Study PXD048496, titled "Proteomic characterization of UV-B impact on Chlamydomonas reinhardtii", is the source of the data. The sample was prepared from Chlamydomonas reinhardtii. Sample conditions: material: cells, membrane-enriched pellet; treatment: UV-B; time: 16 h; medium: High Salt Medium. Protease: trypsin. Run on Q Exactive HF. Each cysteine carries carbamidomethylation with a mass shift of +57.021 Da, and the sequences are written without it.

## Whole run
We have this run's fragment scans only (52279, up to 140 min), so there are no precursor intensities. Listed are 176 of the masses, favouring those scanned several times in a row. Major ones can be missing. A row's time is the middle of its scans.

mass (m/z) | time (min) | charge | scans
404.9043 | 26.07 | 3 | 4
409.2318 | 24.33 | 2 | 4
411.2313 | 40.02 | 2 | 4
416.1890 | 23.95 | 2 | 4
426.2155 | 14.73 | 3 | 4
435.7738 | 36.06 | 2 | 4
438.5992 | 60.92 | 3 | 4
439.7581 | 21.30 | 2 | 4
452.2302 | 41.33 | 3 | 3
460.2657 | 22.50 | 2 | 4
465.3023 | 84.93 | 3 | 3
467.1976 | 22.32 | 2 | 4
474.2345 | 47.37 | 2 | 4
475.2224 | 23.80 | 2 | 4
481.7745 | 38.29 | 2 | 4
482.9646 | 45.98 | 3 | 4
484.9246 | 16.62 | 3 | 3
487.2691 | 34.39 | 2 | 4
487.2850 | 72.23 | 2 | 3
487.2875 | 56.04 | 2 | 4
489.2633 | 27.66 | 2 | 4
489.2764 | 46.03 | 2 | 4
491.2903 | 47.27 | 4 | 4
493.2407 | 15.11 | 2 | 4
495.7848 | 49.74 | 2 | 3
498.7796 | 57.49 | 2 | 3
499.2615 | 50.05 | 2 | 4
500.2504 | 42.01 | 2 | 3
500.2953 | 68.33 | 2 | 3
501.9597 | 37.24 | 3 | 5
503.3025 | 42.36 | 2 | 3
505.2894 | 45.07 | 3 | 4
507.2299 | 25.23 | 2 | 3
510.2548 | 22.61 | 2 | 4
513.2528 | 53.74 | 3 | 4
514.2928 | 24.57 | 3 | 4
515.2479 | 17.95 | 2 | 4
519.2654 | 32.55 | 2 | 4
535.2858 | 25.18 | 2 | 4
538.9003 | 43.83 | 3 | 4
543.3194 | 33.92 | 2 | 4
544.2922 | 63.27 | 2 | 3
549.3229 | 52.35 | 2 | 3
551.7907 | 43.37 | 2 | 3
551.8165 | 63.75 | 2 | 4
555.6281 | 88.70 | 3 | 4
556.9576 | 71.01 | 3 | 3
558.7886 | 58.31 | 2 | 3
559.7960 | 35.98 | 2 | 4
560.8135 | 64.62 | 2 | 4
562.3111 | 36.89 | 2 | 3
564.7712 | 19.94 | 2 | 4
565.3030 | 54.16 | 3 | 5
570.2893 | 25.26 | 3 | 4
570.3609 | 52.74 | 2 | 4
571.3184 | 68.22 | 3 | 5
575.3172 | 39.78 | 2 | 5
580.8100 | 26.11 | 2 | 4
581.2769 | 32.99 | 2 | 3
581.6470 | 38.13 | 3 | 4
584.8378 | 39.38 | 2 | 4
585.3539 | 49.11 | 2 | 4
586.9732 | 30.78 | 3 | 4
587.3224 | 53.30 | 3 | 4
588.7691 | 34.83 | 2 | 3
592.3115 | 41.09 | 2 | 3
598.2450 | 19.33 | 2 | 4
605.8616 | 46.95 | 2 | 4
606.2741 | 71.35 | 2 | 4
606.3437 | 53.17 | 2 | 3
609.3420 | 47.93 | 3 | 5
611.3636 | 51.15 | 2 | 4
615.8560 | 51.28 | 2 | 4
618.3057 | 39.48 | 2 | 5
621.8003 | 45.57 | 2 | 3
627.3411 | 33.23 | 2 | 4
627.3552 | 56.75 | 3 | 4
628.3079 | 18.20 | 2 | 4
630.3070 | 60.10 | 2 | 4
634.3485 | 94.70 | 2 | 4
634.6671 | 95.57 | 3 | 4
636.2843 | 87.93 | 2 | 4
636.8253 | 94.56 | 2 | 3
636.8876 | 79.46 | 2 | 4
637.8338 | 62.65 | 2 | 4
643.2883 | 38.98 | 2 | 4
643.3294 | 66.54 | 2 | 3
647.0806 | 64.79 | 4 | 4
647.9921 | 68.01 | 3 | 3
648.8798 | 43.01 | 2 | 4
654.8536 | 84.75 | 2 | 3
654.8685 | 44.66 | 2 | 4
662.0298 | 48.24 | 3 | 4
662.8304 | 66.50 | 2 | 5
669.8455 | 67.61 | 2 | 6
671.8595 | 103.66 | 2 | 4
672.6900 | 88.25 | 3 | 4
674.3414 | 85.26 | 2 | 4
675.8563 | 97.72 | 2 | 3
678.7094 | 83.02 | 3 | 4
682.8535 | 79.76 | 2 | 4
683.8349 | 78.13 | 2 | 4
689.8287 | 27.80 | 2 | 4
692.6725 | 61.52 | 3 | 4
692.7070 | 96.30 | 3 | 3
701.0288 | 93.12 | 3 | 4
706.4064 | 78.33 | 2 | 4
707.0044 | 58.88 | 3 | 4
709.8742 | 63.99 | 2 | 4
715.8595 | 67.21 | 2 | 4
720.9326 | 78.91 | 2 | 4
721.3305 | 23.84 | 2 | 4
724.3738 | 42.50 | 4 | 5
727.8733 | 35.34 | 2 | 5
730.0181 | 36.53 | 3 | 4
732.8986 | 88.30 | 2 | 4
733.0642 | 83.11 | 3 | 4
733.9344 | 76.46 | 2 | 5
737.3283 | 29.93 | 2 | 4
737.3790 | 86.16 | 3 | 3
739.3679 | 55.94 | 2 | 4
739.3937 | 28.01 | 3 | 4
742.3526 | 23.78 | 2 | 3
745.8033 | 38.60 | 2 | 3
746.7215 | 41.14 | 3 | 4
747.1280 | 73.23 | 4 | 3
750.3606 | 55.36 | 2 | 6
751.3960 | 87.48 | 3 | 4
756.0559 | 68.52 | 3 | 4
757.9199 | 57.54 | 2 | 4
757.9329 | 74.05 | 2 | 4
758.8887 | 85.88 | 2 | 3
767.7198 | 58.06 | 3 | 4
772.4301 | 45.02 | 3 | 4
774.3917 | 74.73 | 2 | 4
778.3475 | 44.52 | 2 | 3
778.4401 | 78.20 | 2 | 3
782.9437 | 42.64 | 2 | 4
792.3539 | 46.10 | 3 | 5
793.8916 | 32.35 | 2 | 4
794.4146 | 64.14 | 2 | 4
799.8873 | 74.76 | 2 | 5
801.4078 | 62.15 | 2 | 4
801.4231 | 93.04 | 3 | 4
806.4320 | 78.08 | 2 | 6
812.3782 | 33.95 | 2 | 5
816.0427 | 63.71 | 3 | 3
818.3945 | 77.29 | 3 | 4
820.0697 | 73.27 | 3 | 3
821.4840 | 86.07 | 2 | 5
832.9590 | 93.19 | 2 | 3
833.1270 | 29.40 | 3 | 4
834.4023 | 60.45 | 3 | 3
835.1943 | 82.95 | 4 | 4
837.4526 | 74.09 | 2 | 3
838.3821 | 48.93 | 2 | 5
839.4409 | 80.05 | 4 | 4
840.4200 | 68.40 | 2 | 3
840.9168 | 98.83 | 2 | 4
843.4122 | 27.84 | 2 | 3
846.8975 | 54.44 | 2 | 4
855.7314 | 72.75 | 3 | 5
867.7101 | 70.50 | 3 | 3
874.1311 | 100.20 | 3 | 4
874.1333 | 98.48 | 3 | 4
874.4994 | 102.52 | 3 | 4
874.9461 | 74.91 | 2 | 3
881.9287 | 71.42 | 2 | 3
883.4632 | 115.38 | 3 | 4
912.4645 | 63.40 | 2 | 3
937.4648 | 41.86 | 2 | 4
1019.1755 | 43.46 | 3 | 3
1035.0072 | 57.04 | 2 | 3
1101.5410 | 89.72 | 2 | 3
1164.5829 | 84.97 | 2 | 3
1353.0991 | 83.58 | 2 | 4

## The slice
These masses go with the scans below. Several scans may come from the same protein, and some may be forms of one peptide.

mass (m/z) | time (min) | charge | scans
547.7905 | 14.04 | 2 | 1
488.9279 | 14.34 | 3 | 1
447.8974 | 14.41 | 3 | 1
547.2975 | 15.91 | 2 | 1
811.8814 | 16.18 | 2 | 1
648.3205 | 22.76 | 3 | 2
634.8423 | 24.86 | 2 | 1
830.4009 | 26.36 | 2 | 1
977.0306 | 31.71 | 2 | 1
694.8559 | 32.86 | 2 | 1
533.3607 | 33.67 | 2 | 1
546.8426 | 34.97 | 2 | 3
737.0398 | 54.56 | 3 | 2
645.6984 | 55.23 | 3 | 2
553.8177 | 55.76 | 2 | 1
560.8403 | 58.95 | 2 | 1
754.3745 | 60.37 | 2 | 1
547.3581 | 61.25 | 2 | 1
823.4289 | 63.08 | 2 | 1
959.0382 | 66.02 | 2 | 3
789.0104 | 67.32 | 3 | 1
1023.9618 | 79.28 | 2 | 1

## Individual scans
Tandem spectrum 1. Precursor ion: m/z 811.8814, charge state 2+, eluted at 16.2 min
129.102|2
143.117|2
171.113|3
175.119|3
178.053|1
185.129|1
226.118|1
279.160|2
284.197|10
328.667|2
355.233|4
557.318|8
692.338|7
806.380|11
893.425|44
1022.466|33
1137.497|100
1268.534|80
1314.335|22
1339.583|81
Potential peptides:
1. GILAMDESNATCGKR (0.99)
Peak labels: 143.117 = a2, 171.113 = b2, 175.119 = y1, 185.129 = LA internal, 284.197 = b3, 355.233 = b4, 893.425 = y8, 1022.466 = y9, 1137.497 = y10, 1268.534 = y11, 1339.583 = y12

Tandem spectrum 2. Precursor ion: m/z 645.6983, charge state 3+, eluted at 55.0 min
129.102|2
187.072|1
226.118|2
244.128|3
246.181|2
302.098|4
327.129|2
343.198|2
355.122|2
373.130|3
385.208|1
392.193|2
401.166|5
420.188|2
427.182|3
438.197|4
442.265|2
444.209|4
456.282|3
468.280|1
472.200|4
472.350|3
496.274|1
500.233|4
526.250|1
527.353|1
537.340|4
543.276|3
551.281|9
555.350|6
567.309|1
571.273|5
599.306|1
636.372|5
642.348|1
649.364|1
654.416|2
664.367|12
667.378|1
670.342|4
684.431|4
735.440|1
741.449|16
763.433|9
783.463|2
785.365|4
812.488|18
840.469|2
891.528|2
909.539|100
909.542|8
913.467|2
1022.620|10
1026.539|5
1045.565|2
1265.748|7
Potential peptides:
1. AN(deam)GEVVVDKIPAGPDLIVK (0.98)
Peak labels: 129.102 = y1-H2O, 187.072 = b2, 226.118 = PAG internal, 244.128 = DK internal, 246.181 = y2, 302.098 = N(deam)GE internal, 343.198 = VDK internal, 355.122 = b4-H2O, 373.130 = b4, 385.208 = GEVV internal, 401.166 = N(deam)GEV internal, 438.197 = PAGPD internal, 442.265 = VVDK internal, 444.209 = a5, 456.282 = VDKI internal, 472.200 = b5, 472.350 = y4, 543.276 = a6, 551.281 = PAGPDL internal, 571.273 = b6, 642.348 = a7, 670.342 = b7, 684.431 = y6, 741.449 = y7, 785.365 = b8, 812.488 = y8, 891.528 = y9-H2O, 909.539 = y9, 913.467 = b9, 1022.620 = y10, 1026.539 = b10, 1265.748 = y12

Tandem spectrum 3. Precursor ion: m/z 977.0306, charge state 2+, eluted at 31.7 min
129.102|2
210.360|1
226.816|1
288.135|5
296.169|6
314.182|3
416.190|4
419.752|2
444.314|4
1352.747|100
Potential peptides:
1. TWQGKPENVQAAQAALLK (0.60)
Peak labels: 129.102 = y1-H2O, 288.135 = b2, 314.182 = QGK internal, 416.190 = b3, 444.314 = y4, 1352.747 = y13

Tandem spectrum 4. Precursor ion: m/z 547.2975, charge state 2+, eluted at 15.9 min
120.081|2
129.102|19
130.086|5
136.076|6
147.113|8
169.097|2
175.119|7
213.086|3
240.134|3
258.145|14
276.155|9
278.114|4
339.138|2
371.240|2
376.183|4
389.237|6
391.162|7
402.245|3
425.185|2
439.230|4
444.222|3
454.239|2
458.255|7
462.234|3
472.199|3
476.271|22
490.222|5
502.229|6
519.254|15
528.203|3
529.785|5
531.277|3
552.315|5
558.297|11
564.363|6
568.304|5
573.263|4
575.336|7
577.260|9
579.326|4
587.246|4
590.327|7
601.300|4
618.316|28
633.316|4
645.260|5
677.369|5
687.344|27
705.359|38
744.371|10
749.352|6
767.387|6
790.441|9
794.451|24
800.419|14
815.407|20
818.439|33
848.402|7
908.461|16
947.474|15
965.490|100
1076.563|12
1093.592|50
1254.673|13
Potential peptides:
1. KGGFEVSIEK (0.99)
Peak labels: 120.081 = immonium F, 129.102 = y1-H2O, 130.086 = y1-NH3, 147.113 = y1, 169.097 = b2-NH3, 258.145 = y2-H2O, 276.155 = y2, 376.183 = FEV internal, 389.237 = y3, 391.162 = GGFE internal, 458.255 = y4-H2O, 476.271 = y4, 502.229 = b5-NH3, 519.254 = b5, 575.336 = y5, 590.327 = a6, 601.300 = b6-NH3, 618.316 = b6, 687.344 = b7-H2O, 705.359 = b7, 790.441 = a8, 800.419 = b8-H2O, 818.439 = b8, 908.461 = y8, 947.474 = b9, 965.490 = y9

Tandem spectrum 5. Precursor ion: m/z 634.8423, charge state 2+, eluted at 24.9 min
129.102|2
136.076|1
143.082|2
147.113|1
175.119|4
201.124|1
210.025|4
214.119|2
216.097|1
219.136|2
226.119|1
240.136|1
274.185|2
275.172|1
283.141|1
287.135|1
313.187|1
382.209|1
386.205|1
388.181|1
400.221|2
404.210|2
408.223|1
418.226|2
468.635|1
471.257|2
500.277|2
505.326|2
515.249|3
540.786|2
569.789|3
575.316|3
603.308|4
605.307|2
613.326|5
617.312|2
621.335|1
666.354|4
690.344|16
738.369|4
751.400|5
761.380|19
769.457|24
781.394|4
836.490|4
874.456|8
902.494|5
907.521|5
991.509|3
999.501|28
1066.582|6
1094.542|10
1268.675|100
Potential peptides:
1. LRFNYGITER (0.95)
Peak labels: 136.076 = immonium Y, 175.119 = y1, 287.135 = y2-NH3, 388.181 = y3-NH3, 500.277 = y4-H2O, 569.789 = y9-NH3++, 575.316 = y5, 738.369 = y6, 751.400 = b6, 999.501 = y8, 1094.542 = b9, 1268.675 = prec
Likely interfering peptide: AAATGVAAAAGSQLASAQEAGK (3+), giving 143.082 = b2, 147.113 = y1, 214.119 = b3, 275.172 = y3, 471.257 = b6, 603.308 = y6, 690.344 = y7, 761.380 = y8

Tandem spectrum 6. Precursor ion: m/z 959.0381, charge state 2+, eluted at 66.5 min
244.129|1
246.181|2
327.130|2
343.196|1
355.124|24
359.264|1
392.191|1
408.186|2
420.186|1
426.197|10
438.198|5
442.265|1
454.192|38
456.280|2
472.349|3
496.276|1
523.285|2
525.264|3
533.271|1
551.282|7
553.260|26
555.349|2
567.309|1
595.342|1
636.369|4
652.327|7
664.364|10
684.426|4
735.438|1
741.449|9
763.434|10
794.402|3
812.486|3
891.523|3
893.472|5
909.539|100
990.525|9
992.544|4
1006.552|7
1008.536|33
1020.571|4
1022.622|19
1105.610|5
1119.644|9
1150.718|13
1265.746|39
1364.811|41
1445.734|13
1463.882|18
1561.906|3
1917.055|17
Relative to scan 2, the neutral mass is about 18.01 Da lighter. Recurring here: scan 2's y2, y4, y6, y7, y8, y9, y10 and y12. Shifted by that mass: that scan's b4 to 355.124, b5 to 454.192, b6 to 553.260, b7 to 652.327, b10 to 1008.536.
Potential peptides:
1. AN(-nh3)GEVVVDKIPAGPDLIVK (0.70)
Peak labels: 244.129 = DK internal, 246.181 = y2, 327.130 = a4, 343.196 = VDK internal, 355.124 = b4, 359.264 = y3, 426.197 = a5, 438.198 = PAGPD internal, 442.265 = VVDK internal, 454.192 = b5, 456.280 = VDKI internal, 472.349 = y4, 525.264 = a6, 551.282 = PAGPDL internal, 553.260 = b6, 652.327 = b7, 684.426 = y6, 741.449 = y7, 812.486 = y8, 891.523 = y9-H2O, 909.539 = y9, 990.525 = b10-H2O, 1008.536 = b10, 1022.622 = y10, 1150.718 = y11, 1265.746 = y12, 1364.811 = y13, 1445.734 = b15, 1463.882 = y14, 1917.055 = prec

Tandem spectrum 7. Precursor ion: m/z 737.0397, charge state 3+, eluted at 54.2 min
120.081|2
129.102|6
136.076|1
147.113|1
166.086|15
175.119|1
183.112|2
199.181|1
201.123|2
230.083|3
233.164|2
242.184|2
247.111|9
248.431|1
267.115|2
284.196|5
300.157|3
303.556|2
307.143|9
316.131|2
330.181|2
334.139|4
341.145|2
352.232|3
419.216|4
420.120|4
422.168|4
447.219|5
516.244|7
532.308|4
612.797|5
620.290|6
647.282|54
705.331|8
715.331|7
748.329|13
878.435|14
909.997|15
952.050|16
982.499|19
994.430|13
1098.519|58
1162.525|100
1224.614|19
Potential peptides:
1. VM(ox)FEGILLKPAM(ox)VTPGADCK (0.90)
Peak labels: 120.081 = immonium F, 129.102 = y1-H2O, 147.113 = y1, 183.112 = b2-CH4SO, 201.123 = VT internal, 242.184 = LK internal, 247.111 = b2, 284.196 = GIL internal, 300.157 = EGI internal, 307.143 = y2, 316.131 = PAM(ox) internal, 330.181 = b3-CH4SO, 334.139 = FEG internal, 341.145 = PGAD internal, 422.168 = y3, 516.244 = b5-CH4SO, 647.282 = y6, 748.329 = y7, 994.430 = y9, 1098.519 = y11-CH4SO, 1162.525 = y11

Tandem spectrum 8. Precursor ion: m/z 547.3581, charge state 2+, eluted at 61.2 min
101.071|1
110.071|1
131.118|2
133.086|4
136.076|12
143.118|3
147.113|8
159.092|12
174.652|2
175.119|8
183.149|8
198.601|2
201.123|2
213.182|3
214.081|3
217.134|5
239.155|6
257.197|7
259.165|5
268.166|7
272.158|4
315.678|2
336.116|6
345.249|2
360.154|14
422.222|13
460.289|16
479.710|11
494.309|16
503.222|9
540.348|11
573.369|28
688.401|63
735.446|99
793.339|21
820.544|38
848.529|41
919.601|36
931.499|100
Potential peptides:
1. (fo)-RPLVLQLVK (0.55)
Peak labels: 101.071 = immonium Q, 147.113 = y1, 494.309 = b4, 735.446 = b6, 820.544 = a7, 848.529 = b7

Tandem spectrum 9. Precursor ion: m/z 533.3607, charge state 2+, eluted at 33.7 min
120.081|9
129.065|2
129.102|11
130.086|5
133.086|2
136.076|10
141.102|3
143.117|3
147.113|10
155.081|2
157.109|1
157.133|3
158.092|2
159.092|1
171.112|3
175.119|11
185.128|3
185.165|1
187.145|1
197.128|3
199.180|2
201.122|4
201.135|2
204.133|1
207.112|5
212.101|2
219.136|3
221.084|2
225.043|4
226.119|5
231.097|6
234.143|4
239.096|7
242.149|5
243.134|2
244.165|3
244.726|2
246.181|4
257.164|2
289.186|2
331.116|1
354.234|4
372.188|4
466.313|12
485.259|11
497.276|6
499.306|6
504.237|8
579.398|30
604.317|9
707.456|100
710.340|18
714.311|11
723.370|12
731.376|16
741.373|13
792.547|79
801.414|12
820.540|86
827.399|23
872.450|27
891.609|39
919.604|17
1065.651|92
Potential peptides:
1. RPLVLQLVK (0.98)
Peak labels: 129.102 = y1-H2O, 130.086 = y1-NH3, 147.113 = y1, 244.165 = y4++, 246.181 = y2, 354.234 = b6++, 466.313 = b4, 579.398 = b5, 707.456 = b6, 792.547 = a7, 820.540 = b7, 891.609 = a8, 919.604 = b8

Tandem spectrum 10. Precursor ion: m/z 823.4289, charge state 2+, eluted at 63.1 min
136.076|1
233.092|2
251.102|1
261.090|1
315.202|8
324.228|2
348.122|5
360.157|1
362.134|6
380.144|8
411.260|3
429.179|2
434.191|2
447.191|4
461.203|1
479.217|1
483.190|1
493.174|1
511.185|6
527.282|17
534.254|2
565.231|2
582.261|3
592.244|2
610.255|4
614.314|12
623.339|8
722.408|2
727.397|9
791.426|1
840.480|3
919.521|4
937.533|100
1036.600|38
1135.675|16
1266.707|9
Potential peptides:
1. YSEMVVPILSPDPAK (0.99)
Peak labels: 136.076 = immonium Y, 233.092 = b2-H2O, 251.102 = b2, 261.090 = EM internal, 315.202 = y3, 324.228 = PIL internal, 348.122 = SEM internal, 360.157 = EMV internal, 362.134 = b3-H2O, 380.144 = b3, 411.260 = PILS internal, 447.191 = SEMV internal, 483.190 = a4, 493.174 = b4-H2O, 511.185 = b4, 527.282 = y5, 582.261 = a5, 592.244 = b5-H2O, 610.255 = b5, 614.314 = y6, 623.339 = PILSPD internal, 727.397 = y7, 840.480 = y8, 919.521 = y9-H2O, 937.533 = y9, 1036.600 = y10, 1135.675 = y11, 1266.707 = y12

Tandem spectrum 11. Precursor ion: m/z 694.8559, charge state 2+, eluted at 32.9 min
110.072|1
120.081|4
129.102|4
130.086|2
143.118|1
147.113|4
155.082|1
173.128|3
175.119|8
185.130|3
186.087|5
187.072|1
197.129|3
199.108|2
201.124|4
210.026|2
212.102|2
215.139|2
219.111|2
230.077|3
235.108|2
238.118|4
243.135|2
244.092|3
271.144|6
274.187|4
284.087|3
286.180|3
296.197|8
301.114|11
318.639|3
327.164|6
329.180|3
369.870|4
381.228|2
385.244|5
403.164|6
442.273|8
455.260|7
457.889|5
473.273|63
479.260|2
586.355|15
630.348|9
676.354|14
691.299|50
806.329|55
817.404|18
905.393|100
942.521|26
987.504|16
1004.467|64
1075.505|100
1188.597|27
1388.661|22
Potential peptides:
1. VTLAVVDCCPVR (0.99)
Peak labels: 173.128 = a2, 175.119 = y1, 185.130 = LA internal, 197.129 = PV internal, 201.124 = b2, 215.139 = TL internal, 274.187 = y2, 296.197 = b3-H2O, 385.244 = b4, 691.299 = y5, 806.329 = y6, 905.393 = y7, 1004.467 = y8, 1075.505 = y9, 1188.597 = y10

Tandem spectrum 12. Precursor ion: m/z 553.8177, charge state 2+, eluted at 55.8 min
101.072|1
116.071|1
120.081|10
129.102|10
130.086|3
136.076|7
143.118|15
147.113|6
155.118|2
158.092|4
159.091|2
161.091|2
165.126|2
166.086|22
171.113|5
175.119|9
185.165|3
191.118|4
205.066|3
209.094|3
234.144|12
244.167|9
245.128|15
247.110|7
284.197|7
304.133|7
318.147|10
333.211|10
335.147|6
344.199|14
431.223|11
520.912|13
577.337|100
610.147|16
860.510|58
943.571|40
Potential peptides:
1. VM(ox)GLLPFVSK (0.99)
Peak labels: 120.081 = immonium F, 129.102 = y1-H2O, 130.086 = y1-NH3, 143.118 = GL-CO internal, 147.113 = y1, 171.113 = GL internal, 205.066 = M(ox)G internal, 234.144 = y2, 245.128 = PF internal, 247.110 = b2, 284.197 = GLL internal, 304.133 = b3, 318.147 = M(ox)GL internal, 333.211 = y3, 344.199 = PFV internal, 577.337 = y5, 860.510 = y8

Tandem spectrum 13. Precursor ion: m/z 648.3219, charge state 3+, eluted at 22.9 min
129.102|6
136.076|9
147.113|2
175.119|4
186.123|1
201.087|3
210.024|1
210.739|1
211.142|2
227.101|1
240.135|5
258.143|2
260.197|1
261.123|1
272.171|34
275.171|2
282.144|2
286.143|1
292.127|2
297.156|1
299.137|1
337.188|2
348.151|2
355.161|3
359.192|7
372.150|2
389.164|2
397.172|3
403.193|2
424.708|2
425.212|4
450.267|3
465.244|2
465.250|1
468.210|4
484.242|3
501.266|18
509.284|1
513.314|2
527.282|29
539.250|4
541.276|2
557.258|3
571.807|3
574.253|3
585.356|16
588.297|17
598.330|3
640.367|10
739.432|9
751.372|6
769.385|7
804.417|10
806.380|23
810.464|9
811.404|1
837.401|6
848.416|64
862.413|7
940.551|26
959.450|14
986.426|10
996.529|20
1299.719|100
Potential peptides:
1. EKVGNLYYQPYSPEQK (0.99)
Peak labels: 129.102 = y1-H2O, 136.076 = immonium Y, 147.113 = y1, 240.135 = b2-H2O, 258.143 = b2, 275.171 = y2, 286.143 = y5-NH3++, 355.161 = PEQ internal, 424.708 = y7++, 484.242 = b8++, 501.266 = y4, 574.253 = PYSPE internal, 588.297 = y5, 751.372 = y6, 804.417 = b7, 848.416 = y7, 959.450 = y8-NH3
Likely interfering peptide: EAVDAAVIPAPDK (2+), giving 201.087 = b2, 359.192 = y3, 527.282 = y5, 557.258 = b6, 640.367 = y6, 739.432 = y7, 996.529 = y10

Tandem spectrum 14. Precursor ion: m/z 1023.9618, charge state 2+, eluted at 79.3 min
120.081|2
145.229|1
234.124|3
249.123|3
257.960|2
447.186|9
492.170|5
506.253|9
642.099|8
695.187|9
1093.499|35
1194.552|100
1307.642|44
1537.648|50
Potential peptides:
1. FTNFDDITTEIEDETTR (0.90)
Peak labels: 120.081 = immonium F, 249.123 = b2, 492.170 = NFDD internal, 506.253 = y4, 1093.499 = y9, 1194.552 = y10, 1307.642 = y11

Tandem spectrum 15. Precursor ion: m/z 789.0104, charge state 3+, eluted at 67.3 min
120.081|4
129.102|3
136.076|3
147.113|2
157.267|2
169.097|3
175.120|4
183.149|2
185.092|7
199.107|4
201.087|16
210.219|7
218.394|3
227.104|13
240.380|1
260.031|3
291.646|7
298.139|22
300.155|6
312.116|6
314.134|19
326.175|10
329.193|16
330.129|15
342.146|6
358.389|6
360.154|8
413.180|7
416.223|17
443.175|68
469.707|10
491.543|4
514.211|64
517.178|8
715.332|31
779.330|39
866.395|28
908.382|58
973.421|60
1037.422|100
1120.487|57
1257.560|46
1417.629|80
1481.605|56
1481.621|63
Potential peptides: not identified

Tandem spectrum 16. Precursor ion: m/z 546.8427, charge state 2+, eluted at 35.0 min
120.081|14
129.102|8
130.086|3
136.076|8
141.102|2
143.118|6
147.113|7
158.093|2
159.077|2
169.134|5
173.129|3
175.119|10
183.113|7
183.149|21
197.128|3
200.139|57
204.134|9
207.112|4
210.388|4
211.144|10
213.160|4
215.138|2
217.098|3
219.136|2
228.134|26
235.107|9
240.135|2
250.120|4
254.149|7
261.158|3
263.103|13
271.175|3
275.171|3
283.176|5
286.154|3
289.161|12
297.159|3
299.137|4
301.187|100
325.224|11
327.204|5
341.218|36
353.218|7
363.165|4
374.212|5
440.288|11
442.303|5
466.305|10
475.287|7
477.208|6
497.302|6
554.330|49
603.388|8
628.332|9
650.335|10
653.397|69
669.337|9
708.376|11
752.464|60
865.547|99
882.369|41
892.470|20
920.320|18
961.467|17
Potential peptides:
1. NILVVGPVPGK (0.99)
Peak labels: 129.102 = y1-H2O, 130.086 = y1-NH3, 147.113 = y1, 169.134 = PV-CO internal, 197.128 = PV internal, 200.139 = a2, 204.134 = y2, 213.160 = LV internal, 228.134 = b2, 254.149 = VGP internal, 283.176 = y3-H2O, 301.187 = y3, 327.204 = y7++, 341.218 = b3, 353.218 = VVGP internal, 440.288 = b4, 497.302 = y5, 554.330 = y6, 653.397 = y7, 752.464 = y8, 865.547 = y9

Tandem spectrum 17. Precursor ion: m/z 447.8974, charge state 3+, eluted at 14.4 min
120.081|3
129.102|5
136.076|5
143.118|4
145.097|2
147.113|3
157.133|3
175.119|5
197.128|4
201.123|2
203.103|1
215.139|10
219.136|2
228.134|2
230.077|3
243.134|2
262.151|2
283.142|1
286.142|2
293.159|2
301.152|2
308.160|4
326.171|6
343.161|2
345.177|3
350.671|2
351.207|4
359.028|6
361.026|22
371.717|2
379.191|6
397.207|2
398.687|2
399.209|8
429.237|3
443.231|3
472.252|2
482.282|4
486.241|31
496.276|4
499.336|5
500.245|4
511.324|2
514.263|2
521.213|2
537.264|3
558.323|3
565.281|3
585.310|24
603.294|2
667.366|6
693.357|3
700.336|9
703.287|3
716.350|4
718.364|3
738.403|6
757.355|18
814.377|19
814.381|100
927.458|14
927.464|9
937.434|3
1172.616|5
Potential peptides:
1. ELTALGGDVSHSR (0.99)
Peak labels: 175.119 = y1, 215.139 = a2, 228.134 = LGG internal, 230.077 = GGD internal, 243.134 = b2, 262.151 = y2, 293.159 = y5++, 326.171 = b3-H2O, 343.161 = LGGD internal, 350.671 = y6++, 397.207 = b4-H2O, 398.687 = y8-H2O++, 399.209 = y3, 486.241 = y4, 585.310 = y5, 700.336 = y6, 757.355 = y7, 814.381 = y8, 927.464 = y9

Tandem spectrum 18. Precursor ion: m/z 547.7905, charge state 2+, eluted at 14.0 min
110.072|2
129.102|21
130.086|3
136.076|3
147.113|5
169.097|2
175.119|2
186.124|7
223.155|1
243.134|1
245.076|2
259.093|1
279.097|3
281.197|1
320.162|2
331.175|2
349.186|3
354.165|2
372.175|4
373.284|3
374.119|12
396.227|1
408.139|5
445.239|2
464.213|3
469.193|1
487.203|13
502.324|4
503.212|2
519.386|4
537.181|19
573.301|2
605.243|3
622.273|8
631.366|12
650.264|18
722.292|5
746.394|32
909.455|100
Potential peptides:
1. GKYDEELIK (0.99)
Peak labels: 129.102 = y1-H2O, 130.086 = y1-NH3, 136.076 = immonium Y, 147.113 = y1, 169.097 = b2-NH3, 186.124 = b2, 243.134 = EL internal, 245.076 = DE internal, 259.093 = EE internal, 279.097 = YD internal, 331.175 = b3-H2O, 349.186 = b3, 354.165 = EEL-H2O internal, 372.175 = EEL internal, 373.284 = y3, 374.119 = DEE internal, 408.139 = YDE internal, 464.213 = b4, 487.203 = DEEL internal, 502.324 = y4, 537.181 = YDEE internal, 631.366 = y5, 722.292 = b6, 746.394 = y6, 909.455 = y7

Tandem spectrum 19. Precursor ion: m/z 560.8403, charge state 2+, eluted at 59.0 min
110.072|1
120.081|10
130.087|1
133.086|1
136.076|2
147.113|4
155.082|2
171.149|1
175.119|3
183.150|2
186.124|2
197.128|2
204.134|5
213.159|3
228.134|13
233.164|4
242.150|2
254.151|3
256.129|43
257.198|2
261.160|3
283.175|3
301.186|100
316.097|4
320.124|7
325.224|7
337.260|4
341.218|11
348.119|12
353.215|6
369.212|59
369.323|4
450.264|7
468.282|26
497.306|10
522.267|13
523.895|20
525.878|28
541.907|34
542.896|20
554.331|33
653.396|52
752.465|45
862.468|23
Against scan 16, this peptide measures about 28.00 Da heavier. The peaks in common include scan 16's y1, y2, y3, y5, y6, y7 and y8. Moved by the same mass: that scan's b2 to 256.129, b3 to 369.212, b4 to 468.282.
Potential peptides:
1. (fo)-NILVVGPVPGK (0.90)
Peak labels: 130.087 = y1-NH3, 147.113 = y1, 155.082 = GP internal, 186.124 = y2-H2O, 197.128 = PV internal, 204.134 = y2, 213.159 = LV internal, 228.134 = a2, 254.151 = VGP internal, 256.129 = b2, 283.175 = y3-H2O, 301.186 = y3, 341.218 = a3, 369.212 = b3, 468.282 = b4, 497.306 = y5, 554.331 = y6, 653.396 = y7, 752.465 = y8

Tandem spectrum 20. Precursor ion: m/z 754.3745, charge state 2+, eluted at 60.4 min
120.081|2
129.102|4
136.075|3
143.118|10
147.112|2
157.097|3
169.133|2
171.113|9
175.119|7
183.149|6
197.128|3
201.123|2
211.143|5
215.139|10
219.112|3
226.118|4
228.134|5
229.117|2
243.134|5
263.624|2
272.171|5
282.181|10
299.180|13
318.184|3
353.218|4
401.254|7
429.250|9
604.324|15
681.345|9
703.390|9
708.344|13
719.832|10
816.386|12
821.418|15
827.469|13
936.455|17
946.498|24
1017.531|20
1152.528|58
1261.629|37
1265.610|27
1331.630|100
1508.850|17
Potential peptides:
1. EILDTDLCLYPR (0.99)
Peak labels: 136.075 = immonium Y, 175.119 = y1, 215.139 = a2, 243.134 = b2, 272.171 = y2, 681.345 = y11-NH3++, 708.344 = y5, 821.418 = y6, 936.455 = y7, 1152.528 = y9, 1265.610 = y10

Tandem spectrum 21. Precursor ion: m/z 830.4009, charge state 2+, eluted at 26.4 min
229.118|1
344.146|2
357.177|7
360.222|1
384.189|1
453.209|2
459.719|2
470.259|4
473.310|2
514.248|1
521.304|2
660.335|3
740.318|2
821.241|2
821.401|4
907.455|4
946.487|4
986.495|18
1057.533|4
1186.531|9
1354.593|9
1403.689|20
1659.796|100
Potential peptides:
1. (fo)-LDSIGVENTEENRR (0.40)
Peak labels: 229.118 = a2, 344.146 = b3, 459.719 = y7++, 514.248 = b5, 821.401 = prec-H2O++, 1186.531 = y10-NH3, 1403.689 = y12, 1659.796 = prec

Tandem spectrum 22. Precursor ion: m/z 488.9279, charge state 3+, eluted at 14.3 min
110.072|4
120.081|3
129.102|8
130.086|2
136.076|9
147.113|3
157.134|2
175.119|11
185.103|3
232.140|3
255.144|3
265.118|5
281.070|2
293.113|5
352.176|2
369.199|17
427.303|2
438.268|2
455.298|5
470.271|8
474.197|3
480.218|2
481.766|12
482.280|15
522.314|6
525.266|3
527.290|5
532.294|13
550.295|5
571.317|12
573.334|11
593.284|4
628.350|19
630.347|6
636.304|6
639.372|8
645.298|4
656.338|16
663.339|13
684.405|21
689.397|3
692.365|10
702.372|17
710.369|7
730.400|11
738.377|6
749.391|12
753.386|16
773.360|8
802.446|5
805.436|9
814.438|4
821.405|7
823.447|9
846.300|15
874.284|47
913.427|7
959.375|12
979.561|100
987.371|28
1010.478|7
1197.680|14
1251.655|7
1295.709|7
Potential peptides:
1. KVNIPSYMCKPK (0.90)
Peak labels: 129.102 = y1-H2O, 130.086 = y1-NH3, 136.076 = immonium Y, 147.113 = y1, 427.303 = a4, 438.268 = b4-NH3, 455.298 = b4, 532.294 = y4, 663.339 = y5, 802.446 = b7, 913.427 = y7, 1010.478 = y8

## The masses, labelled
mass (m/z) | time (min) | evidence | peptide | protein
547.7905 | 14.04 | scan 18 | GKYDEELIK | ALDCHL
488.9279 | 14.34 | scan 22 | KVNIPSYMCKPK | rps4
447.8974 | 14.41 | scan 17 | ELTALGGDVSHSR | Dynamin-related GTPase (A0A2K3DS62)
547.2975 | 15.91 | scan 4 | KGGFEVSIEK | petA
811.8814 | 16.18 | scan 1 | GILAMDESNATCGKR | ALDCHL
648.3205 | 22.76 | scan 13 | EKVGNLYYQPYSPEQK | petA
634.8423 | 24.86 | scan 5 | LRFNYGITER | rps4
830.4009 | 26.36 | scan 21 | (fo)-LDSIGVENTEENRR (only a guess) | ALDCHL, if the peptide is right
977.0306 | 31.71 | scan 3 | TWQGKPENVQAAQAALLK (uncertain) | ALDCHL, if the peptide is right
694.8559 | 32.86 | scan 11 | VTLAVVDCCPVR | Uncharacterized protein (A8HUP3)
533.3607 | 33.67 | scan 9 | RPLVLQLVK | Dynamin-related GTPase (A0A2K3DS62)
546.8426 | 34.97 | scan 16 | NILVVGPVPGK | petA
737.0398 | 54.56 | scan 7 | VM(ox)FEGILLKPAM(ox)VTPGADCK | ALDCHL
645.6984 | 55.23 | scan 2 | AN(deam)GEVVVDKIPAGPDLIVK | petA
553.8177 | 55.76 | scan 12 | VM(ox)GLLPFVSK | rps18
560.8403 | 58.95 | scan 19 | (fo)-NILVVGPVPGK | petA
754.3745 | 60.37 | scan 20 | EILDTDLCLYPR | Uncharacterized protein (A8HUP3)
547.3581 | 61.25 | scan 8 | (fo)-RPLVLQLVK (uncertain) | Dynamin-related GTPase (A0A2K3DS62), if the peptide is right
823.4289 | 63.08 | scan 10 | YSEMVVPILSPDPAK | petA
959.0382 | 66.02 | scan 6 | AN(-nh3)GEVVVDKIPAGPDLIVK (uncertain) | petA, if the peptide is right
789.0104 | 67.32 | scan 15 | unassigned | -
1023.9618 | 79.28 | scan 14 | FTNFDDITTEIEDETTR | Dynamin-related GTPase (A0A2K3DS62)

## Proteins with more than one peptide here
- Scans 1, 7 and 18: 3 peptides of Fructose-bisphosphate aldolase 1, chloroplastic (ALDCHL, Q42690). These scans cover residues 28-36, 47-61 and 238-257 of its 377 residues. Scans 3 and 21 may belong here too.
- Scans 2, 4, 10, 13, 16 and 19: 5 peptides of Cytochrome f (petA, P23577). These scans cover residues 126-152, 154-168 and 220-248 of its 317 residues. Scan 6 may belong here too.
- Scans 5 and 22: 2 peptides of Small ribosomal subunit protein uS4c (rps4, P48270). These scans cover residues 75-84 and 143-154 of its 257 residues.
- Scans 9, 14 and 17: 3 peptides of Dynamin-related GTPase (CHLRE_05g245950v5, A0A2K3DS62). These scans cover residues 69-77, 97-113 and 318-330 of its 628 residues. Scan 8 may belong here too.
- Scans 11 and 20: 2 peptides of Uncharacterized protein (CHLRE_13g587100v5, A8HUP3). These scans cover residues 193-204 and 300-311 of its 556 residues.